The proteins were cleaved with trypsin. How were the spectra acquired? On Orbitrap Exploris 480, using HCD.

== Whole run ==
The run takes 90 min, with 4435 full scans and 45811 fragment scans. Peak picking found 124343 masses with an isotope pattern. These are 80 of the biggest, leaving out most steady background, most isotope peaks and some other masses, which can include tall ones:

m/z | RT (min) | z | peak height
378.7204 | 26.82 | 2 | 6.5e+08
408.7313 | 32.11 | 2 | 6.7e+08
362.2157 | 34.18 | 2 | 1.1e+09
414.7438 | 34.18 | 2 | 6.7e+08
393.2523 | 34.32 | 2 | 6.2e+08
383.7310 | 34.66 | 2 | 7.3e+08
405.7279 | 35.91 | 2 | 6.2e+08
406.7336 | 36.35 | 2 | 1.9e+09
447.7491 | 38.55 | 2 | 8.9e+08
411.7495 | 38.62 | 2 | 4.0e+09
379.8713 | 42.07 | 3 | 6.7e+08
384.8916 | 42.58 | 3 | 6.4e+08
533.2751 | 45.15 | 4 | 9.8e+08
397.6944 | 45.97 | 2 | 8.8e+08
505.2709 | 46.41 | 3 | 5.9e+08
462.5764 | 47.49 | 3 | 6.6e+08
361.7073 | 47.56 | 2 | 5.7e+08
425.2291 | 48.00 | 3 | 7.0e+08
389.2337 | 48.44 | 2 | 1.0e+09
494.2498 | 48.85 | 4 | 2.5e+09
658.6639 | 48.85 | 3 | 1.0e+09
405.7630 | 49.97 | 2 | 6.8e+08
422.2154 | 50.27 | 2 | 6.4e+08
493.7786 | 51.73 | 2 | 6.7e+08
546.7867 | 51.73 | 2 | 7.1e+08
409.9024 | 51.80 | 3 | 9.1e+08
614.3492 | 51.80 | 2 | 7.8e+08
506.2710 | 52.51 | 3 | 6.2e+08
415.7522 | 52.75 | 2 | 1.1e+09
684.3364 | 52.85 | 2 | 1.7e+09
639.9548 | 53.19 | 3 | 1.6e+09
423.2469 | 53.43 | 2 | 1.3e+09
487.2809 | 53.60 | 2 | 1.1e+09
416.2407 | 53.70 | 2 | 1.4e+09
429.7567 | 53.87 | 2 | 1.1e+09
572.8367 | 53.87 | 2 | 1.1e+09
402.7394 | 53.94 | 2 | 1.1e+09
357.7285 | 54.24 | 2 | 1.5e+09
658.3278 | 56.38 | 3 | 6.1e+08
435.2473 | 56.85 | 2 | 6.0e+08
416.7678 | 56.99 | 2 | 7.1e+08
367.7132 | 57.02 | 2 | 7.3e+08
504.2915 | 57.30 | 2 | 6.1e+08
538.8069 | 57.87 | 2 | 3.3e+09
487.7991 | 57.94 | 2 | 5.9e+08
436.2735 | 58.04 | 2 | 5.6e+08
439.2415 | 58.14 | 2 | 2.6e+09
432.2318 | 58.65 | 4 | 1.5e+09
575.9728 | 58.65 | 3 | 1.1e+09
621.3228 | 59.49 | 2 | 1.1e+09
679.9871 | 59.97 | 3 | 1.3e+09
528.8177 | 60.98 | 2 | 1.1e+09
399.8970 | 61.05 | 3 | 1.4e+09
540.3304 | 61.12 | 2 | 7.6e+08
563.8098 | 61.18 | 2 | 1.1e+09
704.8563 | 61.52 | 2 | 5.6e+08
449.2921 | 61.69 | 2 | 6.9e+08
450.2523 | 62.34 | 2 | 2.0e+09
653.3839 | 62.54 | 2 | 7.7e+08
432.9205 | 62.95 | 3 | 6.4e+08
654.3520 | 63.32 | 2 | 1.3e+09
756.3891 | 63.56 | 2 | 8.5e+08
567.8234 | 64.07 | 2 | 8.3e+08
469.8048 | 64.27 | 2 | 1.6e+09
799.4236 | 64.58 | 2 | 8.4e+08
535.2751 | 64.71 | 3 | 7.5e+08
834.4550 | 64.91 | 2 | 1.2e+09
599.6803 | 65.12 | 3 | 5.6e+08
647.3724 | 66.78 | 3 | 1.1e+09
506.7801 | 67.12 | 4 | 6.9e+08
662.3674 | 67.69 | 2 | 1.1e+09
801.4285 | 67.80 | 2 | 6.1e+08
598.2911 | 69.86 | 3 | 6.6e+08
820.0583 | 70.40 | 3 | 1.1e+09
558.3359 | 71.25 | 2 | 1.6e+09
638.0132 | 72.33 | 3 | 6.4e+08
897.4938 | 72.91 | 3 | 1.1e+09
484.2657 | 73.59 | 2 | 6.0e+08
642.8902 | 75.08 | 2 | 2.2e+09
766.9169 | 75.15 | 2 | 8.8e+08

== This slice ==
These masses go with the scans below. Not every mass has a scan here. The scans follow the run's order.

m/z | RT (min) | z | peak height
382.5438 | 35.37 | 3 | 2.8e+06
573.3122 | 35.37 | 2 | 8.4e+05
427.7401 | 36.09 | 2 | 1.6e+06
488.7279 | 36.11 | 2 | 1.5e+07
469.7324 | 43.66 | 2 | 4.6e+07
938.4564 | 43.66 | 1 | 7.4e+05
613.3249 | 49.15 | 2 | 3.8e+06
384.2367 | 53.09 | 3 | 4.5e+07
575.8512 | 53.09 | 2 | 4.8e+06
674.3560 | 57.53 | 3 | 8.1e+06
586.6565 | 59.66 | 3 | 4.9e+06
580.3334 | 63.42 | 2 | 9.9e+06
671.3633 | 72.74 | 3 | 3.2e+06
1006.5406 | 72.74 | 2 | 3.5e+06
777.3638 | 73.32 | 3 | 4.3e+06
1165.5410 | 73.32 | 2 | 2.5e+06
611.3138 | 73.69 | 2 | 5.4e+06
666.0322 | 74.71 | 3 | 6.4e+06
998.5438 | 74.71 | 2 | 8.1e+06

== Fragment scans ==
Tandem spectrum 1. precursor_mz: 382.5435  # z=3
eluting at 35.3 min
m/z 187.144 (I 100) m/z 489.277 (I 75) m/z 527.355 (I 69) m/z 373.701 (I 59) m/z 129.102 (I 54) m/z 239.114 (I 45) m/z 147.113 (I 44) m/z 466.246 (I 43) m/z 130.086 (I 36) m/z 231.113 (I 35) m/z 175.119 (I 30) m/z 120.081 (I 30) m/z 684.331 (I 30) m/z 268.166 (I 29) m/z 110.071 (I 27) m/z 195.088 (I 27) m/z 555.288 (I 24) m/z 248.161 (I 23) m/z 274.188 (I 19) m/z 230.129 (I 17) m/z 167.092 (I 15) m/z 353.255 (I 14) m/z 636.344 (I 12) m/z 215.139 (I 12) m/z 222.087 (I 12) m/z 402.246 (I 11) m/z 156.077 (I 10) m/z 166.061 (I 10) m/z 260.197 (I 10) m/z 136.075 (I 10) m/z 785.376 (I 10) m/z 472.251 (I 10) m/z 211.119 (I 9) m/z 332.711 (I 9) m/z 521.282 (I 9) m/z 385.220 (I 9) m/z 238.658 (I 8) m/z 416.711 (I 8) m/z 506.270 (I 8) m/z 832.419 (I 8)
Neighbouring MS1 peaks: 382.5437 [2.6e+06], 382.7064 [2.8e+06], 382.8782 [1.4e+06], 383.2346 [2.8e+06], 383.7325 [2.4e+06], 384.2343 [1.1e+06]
Best candidate: TIVSRPDETK
Posterior probability: 0.99
Assigned peaks: 129.102 is y1-H2O+, 130.086 is y1-NH3+, 147.113 is y1+, 187.144 is a2+, 215.139 is b2+, 248.161 is y2+, 416.711 is y7++, 466.246 is y8++, 832.419 is y7+

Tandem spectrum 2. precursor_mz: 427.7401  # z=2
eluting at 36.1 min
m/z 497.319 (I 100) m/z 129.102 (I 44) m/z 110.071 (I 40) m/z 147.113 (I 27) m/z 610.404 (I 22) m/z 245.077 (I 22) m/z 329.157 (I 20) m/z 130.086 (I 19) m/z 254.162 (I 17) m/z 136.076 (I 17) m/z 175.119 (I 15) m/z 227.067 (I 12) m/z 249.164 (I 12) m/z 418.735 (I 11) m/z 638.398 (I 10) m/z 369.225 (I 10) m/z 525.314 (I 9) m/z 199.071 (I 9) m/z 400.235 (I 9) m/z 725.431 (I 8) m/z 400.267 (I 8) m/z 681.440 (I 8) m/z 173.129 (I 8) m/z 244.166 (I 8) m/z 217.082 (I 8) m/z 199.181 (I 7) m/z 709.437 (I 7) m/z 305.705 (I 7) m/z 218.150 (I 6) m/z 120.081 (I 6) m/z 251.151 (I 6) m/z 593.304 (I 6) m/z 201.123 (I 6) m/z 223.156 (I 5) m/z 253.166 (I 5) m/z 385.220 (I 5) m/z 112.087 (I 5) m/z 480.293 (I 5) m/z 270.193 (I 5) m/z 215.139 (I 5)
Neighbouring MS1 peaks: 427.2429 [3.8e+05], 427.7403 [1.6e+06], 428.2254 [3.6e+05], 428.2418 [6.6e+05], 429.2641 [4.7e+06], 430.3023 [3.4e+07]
Best candidate: EDLPRPK
Posterior probability: 0.99
Assigned peaks: 112.087 is imm. R-NH3, 129.102 is y1-H2O+, 130.086 is y1-NH3+, 147.113 is y1+, 217.082 is a2+, 227.067 is b2-H2O+, 244.166 is y2+, 245.077 is b2+, 249.164 is y4++, 254.162 is int. PR, 305.705 is y5++, 400.267 is y3+, 418.735 is precursor-H2O++, 480.293 is y4-NH3+, 497.319 is y4+, 593.304 is b5-H2O+, 610.404 is y5+, 725.431 is y6+

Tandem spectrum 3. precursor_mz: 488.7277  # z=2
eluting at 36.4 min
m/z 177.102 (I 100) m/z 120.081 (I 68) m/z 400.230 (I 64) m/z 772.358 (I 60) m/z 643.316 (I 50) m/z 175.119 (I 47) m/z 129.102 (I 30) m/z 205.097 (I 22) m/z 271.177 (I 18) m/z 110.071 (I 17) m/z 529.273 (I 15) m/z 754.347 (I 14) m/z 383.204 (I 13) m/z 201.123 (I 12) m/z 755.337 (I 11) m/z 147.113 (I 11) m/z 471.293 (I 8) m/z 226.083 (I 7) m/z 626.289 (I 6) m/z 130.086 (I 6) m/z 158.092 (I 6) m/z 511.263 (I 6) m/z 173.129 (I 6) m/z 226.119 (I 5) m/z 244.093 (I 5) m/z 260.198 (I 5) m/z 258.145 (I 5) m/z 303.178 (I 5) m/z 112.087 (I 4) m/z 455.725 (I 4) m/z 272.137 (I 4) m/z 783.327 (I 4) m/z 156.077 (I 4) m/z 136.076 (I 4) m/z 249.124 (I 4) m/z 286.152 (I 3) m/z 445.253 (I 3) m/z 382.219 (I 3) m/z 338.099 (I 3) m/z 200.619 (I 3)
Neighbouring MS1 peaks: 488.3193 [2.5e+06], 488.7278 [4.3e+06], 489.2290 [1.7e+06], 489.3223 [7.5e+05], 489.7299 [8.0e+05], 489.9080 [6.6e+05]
Best candidate: GFENEPQR
Posterior probability: 0.99
Assigned peaks: 112.087 is imm. R-NH3, 120.081 is imm. F, 158.092 is y1-NH3+, 175.119 is y1+, 177.102 is a2+, 205.097 is b2+, 226.083 is int. EN-H2O, 226.119 is int. PQ, 244.093 is int. EN, 286.152 is y2-NH3+, 303.178 is y2+, 382.219 is y3-H2O+, 383.204 is y3-NH3+, 400.230 is y3+, 511.263 is y4-H2O+, 529.273 is y4+, 626.289 is y5-NH3+, 643.316 is y5+, 754.347 is y6-H2O+, 755.337 is y6-NH3+, 772.358 is y6+

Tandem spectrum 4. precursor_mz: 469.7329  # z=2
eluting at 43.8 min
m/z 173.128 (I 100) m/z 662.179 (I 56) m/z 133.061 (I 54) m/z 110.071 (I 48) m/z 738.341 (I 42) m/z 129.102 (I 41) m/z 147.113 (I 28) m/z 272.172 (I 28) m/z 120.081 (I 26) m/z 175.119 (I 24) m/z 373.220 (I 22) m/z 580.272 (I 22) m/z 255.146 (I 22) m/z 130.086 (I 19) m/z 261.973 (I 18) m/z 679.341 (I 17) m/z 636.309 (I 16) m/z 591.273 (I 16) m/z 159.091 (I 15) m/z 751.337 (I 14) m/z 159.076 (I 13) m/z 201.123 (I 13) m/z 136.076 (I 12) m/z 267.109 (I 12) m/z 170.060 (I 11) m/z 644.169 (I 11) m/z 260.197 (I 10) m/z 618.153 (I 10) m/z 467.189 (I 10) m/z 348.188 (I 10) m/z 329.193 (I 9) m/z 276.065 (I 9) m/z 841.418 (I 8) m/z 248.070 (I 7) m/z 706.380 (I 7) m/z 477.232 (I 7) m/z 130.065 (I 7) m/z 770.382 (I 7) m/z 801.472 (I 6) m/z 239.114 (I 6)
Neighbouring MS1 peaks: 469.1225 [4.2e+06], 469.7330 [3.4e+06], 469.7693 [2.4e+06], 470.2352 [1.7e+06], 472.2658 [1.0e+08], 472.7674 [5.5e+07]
Best candidate: SIFNENSK
Posterior probability: 0.99
Assigned peaks: 120.081 is imm. F, 129.102 is y1-H2O+, 130.086 is y1-NH3+, 147.113 is y1+, 173.128 is a2+, 201.123 is b2+, 239.114 is y4++, 348.188 is b3+, 477.232 is y4+, 591.273 is b5+, 738.341 is y6+
Further peaks fit a co-eluting peptide: HEAELVLK (2+), giving 260.197 is y2+, 267.109 is b2+, 467.189 is b4+, 580.272 is b5+, 679.341 is b6+, 801.472 is y7+

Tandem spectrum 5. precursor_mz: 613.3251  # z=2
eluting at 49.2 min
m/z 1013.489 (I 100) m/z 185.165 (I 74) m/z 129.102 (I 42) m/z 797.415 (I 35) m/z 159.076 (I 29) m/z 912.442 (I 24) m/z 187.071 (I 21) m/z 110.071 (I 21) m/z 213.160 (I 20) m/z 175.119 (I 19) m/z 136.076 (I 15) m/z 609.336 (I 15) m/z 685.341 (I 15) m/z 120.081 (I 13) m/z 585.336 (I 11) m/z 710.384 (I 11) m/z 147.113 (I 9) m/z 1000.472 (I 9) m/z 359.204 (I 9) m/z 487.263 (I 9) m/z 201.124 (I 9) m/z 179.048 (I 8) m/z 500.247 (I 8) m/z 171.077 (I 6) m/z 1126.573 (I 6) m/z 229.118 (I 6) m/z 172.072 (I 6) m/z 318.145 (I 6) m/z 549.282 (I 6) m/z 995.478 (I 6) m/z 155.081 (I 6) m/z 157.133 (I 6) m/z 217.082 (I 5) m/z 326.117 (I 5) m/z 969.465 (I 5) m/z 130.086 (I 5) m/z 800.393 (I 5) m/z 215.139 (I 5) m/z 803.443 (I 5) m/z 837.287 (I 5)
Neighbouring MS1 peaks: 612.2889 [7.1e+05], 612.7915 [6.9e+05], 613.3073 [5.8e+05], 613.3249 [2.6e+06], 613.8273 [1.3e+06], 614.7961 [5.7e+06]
Best candidate: VITDSTGYITR
Posterior probability: 0.99
Assigned peaks: 136.076 is imm. Y, 159.076 is int. TG, 175.119 is y1+, 185.165 is a2+, 213.160 is b2+, 215.139 is int. IT, 217.082 is int. TD, 609.336 is y5+, 710.384 is y6+, 797.415 is y7+, 912.442 is y8+, 995.478 is y9-H2O+, 1013.489 is y9+, 1126.573 is y10+

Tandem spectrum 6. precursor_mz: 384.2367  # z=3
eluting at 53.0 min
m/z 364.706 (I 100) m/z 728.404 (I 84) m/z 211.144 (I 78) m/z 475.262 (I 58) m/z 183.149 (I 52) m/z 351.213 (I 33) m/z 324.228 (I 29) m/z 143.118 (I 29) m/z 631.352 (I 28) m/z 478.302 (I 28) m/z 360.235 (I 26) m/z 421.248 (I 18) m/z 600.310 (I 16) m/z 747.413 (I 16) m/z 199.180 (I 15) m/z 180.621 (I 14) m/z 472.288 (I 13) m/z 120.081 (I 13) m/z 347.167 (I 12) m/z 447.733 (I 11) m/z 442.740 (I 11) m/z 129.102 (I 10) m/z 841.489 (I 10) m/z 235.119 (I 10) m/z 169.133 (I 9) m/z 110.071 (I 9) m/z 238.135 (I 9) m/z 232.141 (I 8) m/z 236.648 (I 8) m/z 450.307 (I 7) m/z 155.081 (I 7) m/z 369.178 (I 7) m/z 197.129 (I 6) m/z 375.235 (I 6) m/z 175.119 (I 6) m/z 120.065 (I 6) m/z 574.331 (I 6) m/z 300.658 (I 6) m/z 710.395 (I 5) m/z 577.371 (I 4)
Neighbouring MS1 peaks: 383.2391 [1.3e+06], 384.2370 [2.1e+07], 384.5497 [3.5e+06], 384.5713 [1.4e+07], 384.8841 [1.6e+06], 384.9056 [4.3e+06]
Best candidate: VPLLPGVDGRK
Posterior probability: 0.99
Assigned peaks: 129.102 is y1-H2O+, 155.081 is int. PG, 169.133 is a2+, 180.621 is y3++, 183.149 is int. PL-CO, 197.129 is b2+, 211.144 is int. PL, 238.135 is y4++, 324.228 is int. PLL, 351.213 is y10+++, 360.235 is y3+, 364.706 is y7++, 369.178 is int. PGVD, 421.248 is y8++, 475.262 is y4+, 478.302 is int. PLLPG, 574.331 is y5+, 577.371 is b6+, 631.352 is y6+, 710.395 is y7-H2O+, 728.404 is y7+, 841.489 is y8+

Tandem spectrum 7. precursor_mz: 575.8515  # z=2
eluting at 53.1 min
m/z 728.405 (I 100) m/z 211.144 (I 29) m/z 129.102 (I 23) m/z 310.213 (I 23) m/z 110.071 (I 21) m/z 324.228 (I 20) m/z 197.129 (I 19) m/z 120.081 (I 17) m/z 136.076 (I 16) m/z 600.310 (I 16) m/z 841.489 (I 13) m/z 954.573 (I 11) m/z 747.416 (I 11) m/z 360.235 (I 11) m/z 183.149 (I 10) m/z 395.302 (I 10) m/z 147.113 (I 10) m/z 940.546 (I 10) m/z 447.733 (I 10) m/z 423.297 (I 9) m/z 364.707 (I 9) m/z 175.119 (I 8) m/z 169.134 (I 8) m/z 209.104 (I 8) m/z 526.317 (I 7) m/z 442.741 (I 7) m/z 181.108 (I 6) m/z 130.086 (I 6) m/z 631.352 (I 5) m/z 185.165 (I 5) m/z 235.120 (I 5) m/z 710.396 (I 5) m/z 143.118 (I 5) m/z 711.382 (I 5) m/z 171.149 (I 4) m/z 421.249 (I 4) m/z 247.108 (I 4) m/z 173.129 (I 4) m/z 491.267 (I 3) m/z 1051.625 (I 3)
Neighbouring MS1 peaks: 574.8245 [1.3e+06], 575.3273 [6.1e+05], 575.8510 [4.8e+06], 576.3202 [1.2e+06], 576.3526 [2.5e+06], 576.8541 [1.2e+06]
Same neutral mass as scan 6, at another charge and at about the same time. Shared peaks include that scan's b2+, y3+, y6+, y7+, y7++, y8+ and y8++.
Best candidate: VPLLPGVDGRK
Posterior probability: 0.99
Assigned peaks: 129.102 is y1-H2O+, 130.086 is y1-NH3+, 147.113 is y1+, 169.134 is a2+, 183.149 is int. PL-CO, 197.129 is b2+, 211.144 is int. PL, 310.213 is b3+, 324.228 is int. PLL, 360.235 is y3+, 364.707 is y7++, 395.302 is a4+, 421.249 is y8++, 423.297 is b4+, 526.317 is y10++, 631.352 is y6+, 710.396 is y7-H2O+, 711.382 is y7-NH3+, 728.405 is y7+, 841.489 is y8+, 954.573 is y9+, 1051.625 is y10+

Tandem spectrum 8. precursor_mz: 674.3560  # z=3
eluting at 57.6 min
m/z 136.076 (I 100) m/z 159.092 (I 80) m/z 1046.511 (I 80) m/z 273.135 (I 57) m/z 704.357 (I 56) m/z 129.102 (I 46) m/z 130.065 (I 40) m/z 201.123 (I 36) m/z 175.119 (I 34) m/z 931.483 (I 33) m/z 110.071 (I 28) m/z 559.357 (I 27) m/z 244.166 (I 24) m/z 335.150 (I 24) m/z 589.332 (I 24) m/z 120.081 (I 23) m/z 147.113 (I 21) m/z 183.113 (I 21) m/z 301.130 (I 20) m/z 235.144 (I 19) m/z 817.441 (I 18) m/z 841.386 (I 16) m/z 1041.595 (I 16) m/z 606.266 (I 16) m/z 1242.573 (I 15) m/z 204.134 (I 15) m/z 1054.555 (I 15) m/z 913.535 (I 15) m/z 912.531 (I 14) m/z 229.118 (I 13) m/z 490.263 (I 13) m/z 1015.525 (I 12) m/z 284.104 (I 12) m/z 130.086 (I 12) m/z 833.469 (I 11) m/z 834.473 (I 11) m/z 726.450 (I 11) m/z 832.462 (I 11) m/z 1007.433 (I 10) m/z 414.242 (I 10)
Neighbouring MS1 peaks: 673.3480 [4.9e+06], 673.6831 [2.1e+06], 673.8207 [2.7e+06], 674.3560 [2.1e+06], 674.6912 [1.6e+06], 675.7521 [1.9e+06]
Best candidate: EVESALVDHPSVAEAAVIGK
Posterior probability: 0.80
Assigned peaks: 110.071 is imm. H, 129.102 is y1-H2O+, 130.086 is y1-NH3+, 147.113 is y1+, 201.123 is a2+, 204.134 is y2+, 229.118 is b2+, 244.166 is y5++, 832.462 is y17++, 1041.595 is y11+

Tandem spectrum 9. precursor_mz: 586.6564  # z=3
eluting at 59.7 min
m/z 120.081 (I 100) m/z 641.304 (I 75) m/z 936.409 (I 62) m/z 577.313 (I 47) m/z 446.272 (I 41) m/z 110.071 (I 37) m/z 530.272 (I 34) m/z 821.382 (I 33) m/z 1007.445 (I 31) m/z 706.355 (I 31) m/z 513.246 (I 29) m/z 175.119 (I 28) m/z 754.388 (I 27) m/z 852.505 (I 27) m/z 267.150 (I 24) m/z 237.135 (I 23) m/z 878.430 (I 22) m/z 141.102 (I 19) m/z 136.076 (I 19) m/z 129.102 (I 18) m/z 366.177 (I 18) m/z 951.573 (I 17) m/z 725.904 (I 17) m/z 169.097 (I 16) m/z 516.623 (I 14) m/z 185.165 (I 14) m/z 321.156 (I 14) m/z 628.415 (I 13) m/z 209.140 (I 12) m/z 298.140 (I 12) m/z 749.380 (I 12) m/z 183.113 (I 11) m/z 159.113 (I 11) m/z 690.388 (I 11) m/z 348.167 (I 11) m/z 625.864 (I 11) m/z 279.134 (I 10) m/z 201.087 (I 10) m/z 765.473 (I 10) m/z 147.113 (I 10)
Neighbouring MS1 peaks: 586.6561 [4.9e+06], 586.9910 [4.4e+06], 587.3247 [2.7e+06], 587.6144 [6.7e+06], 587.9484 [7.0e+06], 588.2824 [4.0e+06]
Best candidate: GIIVREPSVVAMDIEK with an M+2 precursor
Posterior probability: 0.60
Assigned peaks: 147.113 is y1+, 706.355 is y6+, 765.473 is b7+, 852.505 is b8+, 951.573 is b9+

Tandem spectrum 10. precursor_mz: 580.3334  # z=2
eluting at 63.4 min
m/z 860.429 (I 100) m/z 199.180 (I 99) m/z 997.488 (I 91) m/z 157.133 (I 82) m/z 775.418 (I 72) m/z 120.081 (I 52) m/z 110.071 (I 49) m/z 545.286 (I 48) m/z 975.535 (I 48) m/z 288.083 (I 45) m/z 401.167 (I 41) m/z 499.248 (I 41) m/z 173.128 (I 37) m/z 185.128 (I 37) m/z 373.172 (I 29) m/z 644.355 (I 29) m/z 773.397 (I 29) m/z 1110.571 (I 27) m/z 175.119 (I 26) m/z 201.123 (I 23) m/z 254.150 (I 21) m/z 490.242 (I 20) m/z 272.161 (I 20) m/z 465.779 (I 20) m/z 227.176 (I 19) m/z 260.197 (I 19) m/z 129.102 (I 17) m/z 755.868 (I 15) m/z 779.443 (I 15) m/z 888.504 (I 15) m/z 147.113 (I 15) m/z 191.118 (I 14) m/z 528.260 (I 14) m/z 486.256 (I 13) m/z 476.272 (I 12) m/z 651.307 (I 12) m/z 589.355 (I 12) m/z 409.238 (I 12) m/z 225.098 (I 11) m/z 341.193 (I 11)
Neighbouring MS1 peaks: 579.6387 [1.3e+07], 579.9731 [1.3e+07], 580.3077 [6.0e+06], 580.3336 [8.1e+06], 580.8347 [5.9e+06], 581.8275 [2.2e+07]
Best candidate: ALSIGELTDIK
Posterior probability: 0.99
Assigned peaks: 129.102 is y1-H2O+, 147.113 is y1+, 157.133 is a2+, 185.128 is b2+, 254.150 is b3-H2O+, 260.197 is y2+, 272.161 is b3+, 476.272 is y4+, 589.355 is y5+, 775.418 is y7+, 888.504 is y8+, 975.535 is y9+

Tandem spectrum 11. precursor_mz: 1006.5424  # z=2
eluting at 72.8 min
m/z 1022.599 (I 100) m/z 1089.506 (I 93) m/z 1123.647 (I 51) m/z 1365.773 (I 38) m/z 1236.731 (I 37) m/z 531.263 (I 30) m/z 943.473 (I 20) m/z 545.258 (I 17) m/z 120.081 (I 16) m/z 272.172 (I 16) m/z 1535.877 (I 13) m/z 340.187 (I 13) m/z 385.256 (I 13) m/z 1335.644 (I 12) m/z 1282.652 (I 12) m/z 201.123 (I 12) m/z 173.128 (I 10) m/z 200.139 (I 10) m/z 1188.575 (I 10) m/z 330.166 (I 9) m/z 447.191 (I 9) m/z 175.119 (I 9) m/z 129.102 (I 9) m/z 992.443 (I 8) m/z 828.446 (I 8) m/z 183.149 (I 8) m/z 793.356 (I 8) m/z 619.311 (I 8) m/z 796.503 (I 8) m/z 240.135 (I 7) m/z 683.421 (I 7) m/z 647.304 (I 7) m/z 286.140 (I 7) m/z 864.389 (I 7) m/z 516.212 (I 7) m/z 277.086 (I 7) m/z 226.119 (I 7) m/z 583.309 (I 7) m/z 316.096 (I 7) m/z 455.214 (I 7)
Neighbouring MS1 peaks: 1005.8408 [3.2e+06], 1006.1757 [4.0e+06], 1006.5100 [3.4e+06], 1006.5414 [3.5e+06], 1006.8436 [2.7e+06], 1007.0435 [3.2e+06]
Best candidate: SLEM[Oxidation]GLELTPEIQAVLPR
Posterior probability: 0.99
Assigned peaks: 173.128 is a2+, 175.119 is y1+, 201.123 is b2+, 272.172 is y2+, 277.086 is int. EM[Oxidation], 330.166 is b3+, 340.187 is int. PEI, 385.256 is y3+, 447.191 is int. LEM[Oxidation]G, 516.212 is b5-H2O+, 583.309 is b6-CH4SO+, 619.311 is a6+, 647.304 is b6+, 683.421 is y6+, 796.503 is y7+, 1022.599 is y9+, 1123.647 is y10+, 1236.731 is y11+, 1365.773 is y12+, 1535.877 is y14+
Further peaks fit a co-eluting peptide: KQELTEVDPLEIDGIFVPGAAFDGQGNR (3+), giving 531.263 is y5+, 793.356 is y7+, 828.446 is b7+, 864.389 is y8+, 943.473 is b8+, 1089.506 is y11+, 1188.575 is y12+, 1282.652 is b11+, 1335.644 is y13+

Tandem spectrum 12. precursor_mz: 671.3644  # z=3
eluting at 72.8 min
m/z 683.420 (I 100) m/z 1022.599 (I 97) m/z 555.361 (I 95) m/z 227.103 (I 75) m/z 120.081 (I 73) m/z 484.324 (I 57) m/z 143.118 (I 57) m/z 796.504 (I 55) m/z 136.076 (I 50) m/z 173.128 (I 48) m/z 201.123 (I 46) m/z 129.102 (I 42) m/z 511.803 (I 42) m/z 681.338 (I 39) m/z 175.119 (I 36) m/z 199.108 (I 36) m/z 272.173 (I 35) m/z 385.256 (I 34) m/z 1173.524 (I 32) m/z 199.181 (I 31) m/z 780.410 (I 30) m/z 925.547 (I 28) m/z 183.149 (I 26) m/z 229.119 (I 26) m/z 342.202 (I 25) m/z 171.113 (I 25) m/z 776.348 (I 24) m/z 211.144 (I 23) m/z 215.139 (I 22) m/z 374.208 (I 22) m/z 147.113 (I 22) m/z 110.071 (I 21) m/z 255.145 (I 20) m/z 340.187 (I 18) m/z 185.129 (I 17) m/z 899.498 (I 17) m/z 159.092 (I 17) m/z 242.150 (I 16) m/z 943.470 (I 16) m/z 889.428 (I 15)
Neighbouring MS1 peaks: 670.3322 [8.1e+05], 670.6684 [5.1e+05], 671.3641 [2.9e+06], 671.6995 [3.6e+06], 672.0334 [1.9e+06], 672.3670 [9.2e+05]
Same neutral mass as scan 11, at another charge and at about the same time. The peaks in common include scan 11's b2+, y1+, y2+, y3+, y6+, y7+ and y9+.
Best candidate: SLEM[Oxidation]GLELTPEIQAVLPR
Posterior probability: 0.99
Assigned peaks: 143.118 is int. GL-CO, 171.113 is int. GL, 173.128 is a2+, 175.119 is y1+, 183.149 is int. LP-CO, 199.108 is int. TP, 201.123 is b2+, 211.144 is int. LP, 215.139 is int. LT, 227.103 is int. PE, 242.150 is int. IQ, 255.145 is y2-NH3+, 272.173 is y2+, 340.187 is int. PEI, 385.256 is y3+, 484.324 is y4+, 511.803 is y9++, 555.361 is y5+, 683.420 is y6+, 776.348 is b7+, 796.504 is y7+, 889.428 is b8+, 925.547 is y8+, 1022.599 is y9+

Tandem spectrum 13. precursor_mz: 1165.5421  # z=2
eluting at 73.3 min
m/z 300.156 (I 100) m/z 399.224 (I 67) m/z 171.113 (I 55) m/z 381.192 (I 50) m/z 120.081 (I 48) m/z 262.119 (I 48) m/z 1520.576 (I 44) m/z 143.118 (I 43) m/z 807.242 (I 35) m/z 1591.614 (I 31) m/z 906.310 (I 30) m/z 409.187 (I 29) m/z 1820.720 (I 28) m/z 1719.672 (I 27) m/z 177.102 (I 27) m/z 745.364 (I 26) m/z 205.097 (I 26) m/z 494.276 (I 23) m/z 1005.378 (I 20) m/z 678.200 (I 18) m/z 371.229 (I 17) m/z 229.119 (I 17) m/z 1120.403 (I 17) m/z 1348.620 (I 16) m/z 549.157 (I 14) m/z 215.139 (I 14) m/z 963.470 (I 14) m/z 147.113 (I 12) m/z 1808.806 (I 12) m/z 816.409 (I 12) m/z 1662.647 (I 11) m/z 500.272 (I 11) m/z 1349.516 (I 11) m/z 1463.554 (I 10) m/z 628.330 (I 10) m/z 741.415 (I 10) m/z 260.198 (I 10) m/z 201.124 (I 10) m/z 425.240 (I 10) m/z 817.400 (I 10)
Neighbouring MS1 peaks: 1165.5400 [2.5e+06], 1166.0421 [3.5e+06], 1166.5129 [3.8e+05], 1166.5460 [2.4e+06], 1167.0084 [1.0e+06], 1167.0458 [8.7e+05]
Best candidate: GFGFITTEEGNDVFAHFSQIN
Posterior probability: 0.90
Assigned peaks: 120.081 is imm. F, 177.102 is a2+, 205.097 is b2+, 229.119 is y2-NH3+, 262.119 is b3+, 381.192 is a4+, 409.187 is b4+, 745.364 is y6+, 816.409 is y7+, 963.470 is y8+, 1348.620 is y12+, 1808.806 is y16+

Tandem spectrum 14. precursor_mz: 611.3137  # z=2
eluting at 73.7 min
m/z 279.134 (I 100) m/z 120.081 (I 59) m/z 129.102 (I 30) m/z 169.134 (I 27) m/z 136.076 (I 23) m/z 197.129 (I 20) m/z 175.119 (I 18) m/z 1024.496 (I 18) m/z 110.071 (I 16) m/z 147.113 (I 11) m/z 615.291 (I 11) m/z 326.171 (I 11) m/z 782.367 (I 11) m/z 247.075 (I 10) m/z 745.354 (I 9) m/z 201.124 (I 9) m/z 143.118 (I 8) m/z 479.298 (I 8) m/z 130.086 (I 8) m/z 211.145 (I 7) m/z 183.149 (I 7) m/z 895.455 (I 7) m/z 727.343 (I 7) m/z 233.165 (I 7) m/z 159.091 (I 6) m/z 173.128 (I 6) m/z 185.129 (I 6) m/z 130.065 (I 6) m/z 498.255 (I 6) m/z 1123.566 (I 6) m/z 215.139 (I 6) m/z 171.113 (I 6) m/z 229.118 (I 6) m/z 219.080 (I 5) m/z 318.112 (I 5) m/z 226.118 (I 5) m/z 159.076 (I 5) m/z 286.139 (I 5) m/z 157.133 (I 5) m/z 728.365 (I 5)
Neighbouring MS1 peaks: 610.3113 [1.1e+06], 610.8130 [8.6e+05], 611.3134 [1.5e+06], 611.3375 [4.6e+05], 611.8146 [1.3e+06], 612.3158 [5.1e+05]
Best candidate: TGVDGLMAVVPY
Posterior probability: 0.65
Assigned peaks: 136.076 is imm. Y, 159.076 is b2+, 279.134 is y2+, 286.139 is int. DGL, 727.343 is b8-H2O+, 745.354 is b8+

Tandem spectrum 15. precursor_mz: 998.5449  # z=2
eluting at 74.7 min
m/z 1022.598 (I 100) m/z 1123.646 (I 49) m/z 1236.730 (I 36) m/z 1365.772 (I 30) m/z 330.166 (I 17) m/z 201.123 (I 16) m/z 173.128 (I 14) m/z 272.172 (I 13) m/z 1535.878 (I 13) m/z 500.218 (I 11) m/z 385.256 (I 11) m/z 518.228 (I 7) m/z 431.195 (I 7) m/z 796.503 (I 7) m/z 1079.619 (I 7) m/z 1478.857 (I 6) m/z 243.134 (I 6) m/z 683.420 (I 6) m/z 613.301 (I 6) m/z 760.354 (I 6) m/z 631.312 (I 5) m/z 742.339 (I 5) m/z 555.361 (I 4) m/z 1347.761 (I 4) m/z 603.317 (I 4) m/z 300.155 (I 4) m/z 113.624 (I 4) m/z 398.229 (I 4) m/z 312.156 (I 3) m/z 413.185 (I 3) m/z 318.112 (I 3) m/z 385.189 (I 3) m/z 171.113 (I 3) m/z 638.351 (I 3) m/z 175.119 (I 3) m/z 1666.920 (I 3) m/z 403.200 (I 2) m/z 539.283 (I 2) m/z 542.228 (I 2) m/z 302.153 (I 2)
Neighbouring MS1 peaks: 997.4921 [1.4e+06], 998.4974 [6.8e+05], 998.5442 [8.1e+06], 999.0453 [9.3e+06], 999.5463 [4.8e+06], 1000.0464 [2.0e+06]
Relative to scan 11, the neutral mass is about 16.00 Da lighter. Shared peaks include scan 11's y3+, y6+, y7+, y9+, y10+, y11+, y12+ and y14+. Moved by the same mass: that scan's b6+ to 631.312.
Best candidate: SLEMGLELTPEIQAVLPR
Posterior probability: 0.99
Assigned peaks: 171.113 is int. GL, 173.128 is a2+, 175.119 is y1+, 201.123 is b2+, 243.134 is int. LE, 272.172 is y2+, 300.155 is int. GLE, 302.153 is int. MGL, 312.156 is b3-H2O+, 318.112 is int. EMG, 330.166 is b3+, 385.256 is y3+, 431.195 is int. LEMG, 500.218 is b5-H2O+, 518.228 is b5+, 539.283 is int. PEIQA, 555.361 is y5+, 603.317 is a6+, 613.301 is b6-H2O+, 631.312 is b6+, 638.351 is int. PEIQAV, 683.420 is y6+, 742.339 is b7-H2O+, 760.354 is b7+, 796.503 is y7+, 1022.598 is y9+, 1123.646 is y10+, 1236.730 is y11+, 1347.761 is y12-H2O+, 1365.772 is y12+, 1478.857 is y13+, 1535.878 is y14+, 1666.920 is y15+

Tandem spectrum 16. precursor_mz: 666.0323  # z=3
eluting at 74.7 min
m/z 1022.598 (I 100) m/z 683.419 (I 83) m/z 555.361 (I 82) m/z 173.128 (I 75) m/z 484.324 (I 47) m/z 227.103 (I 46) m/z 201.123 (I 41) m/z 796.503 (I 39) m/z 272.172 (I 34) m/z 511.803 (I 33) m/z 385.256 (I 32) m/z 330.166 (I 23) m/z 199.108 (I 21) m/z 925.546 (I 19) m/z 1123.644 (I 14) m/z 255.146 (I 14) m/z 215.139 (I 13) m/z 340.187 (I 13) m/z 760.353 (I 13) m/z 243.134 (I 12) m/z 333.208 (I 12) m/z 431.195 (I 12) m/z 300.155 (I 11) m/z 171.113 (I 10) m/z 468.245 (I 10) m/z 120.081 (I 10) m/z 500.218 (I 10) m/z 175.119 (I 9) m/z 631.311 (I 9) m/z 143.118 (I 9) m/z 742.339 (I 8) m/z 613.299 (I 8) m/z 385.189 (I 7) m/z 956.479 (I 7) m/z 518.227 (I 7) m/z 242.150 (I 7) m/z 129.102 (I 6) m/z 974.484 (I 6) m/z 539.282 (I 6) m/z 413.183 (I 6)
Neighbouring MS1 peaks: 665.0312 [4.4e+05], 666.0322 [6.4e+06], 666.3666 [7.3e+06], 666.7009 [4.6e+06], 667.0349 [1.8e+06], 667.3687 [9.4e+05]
Same neutral mass as scan 15, in a different charge state and at about the same time. The peaks in common include that scan's y1+, y2+, y3+, y5+, y6+, y7+, y9+ and y10+.
Best candidate: SLEMGLELTPEIQAVLPR
Posterior probability: 0.99
Assigned peaks: 143.118 is int. GL-CO, 171.113 is int. GL, 173.128 is a2+, 175.119 is y1+, 199.108 is int. TP, 201.123 is b2+, 215.139 is int. LT, 227.103 is int. PE, 242.150 is int. IQ, 243.134 is int. LE, 255.146 is y2-NH3+, 272.172 is y2+, 300.155 is int. GLE, 330.166 is b3+, 340.187 is int. PEI, 385.256 is y3+, 431.195 is int. LEMG, 468.245 is int. PEIQ, 484.324 is y4+, 500.218 is b5-H2O+, 511.803 is y9++, 518.227 is b5+, 539.282 is int. PEIQA, 555.361 is y5+, 613.299 is b6-H2O+, 631.311 is b6+, 683.419 is y6+, 742.339 is b7-H2O+, 760.353 is b7+, 796.503 is y7+, 925.546 is y8+, 956.479 is b9-H2O+, 974.484 is b9+, 1022.598 is y9+, 1123.644 is y10+

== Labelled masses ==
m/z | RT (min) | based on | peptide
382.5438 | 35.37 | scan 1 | TIVSRPDETK
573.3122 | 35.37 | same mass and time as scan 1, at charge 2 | TIVSRPDETK
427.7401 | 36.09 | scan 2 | EDLPRPK
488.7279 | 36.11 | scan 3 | GFENEPQR
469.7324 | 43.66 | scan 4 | SIFNENSK
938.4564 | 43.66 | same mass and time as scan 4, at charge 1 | SIFNENSK
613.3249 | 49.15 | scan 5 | VITDSTGYITR
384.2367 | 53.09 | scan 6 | VPLLPGVDGRK
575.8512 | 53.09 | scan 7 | VPLLPGVDGRK
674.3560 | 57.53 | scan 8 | EVESALVDHPSVAEAAVIGK (uncertain)
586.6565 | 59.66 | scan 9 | GIIVREPSVVAMDIEK with an M+2 precursor (uncertain)
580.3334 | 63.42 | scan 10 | ALSIGELTDIK
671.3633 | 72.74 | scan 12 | SLEM[Oxidation]GLELTPEIQAVLPR
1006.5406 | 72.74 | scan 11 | SLEM[Oxidation]GLELTPEIQAVLPR
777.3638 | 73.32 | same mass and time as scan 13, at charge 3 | GFGFITTEEGNDVFAHFSQIN
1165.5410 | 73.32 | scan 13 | GFGFITTEEGNDVFAHFSQIN
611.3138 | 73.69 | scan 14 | TGVDGLMAVVPY (uncertain)
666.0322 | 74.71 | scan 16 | SLEMGLELTPEIQAVLPR
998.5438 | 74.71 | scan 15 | SLEMGLELTPEIQAVLPR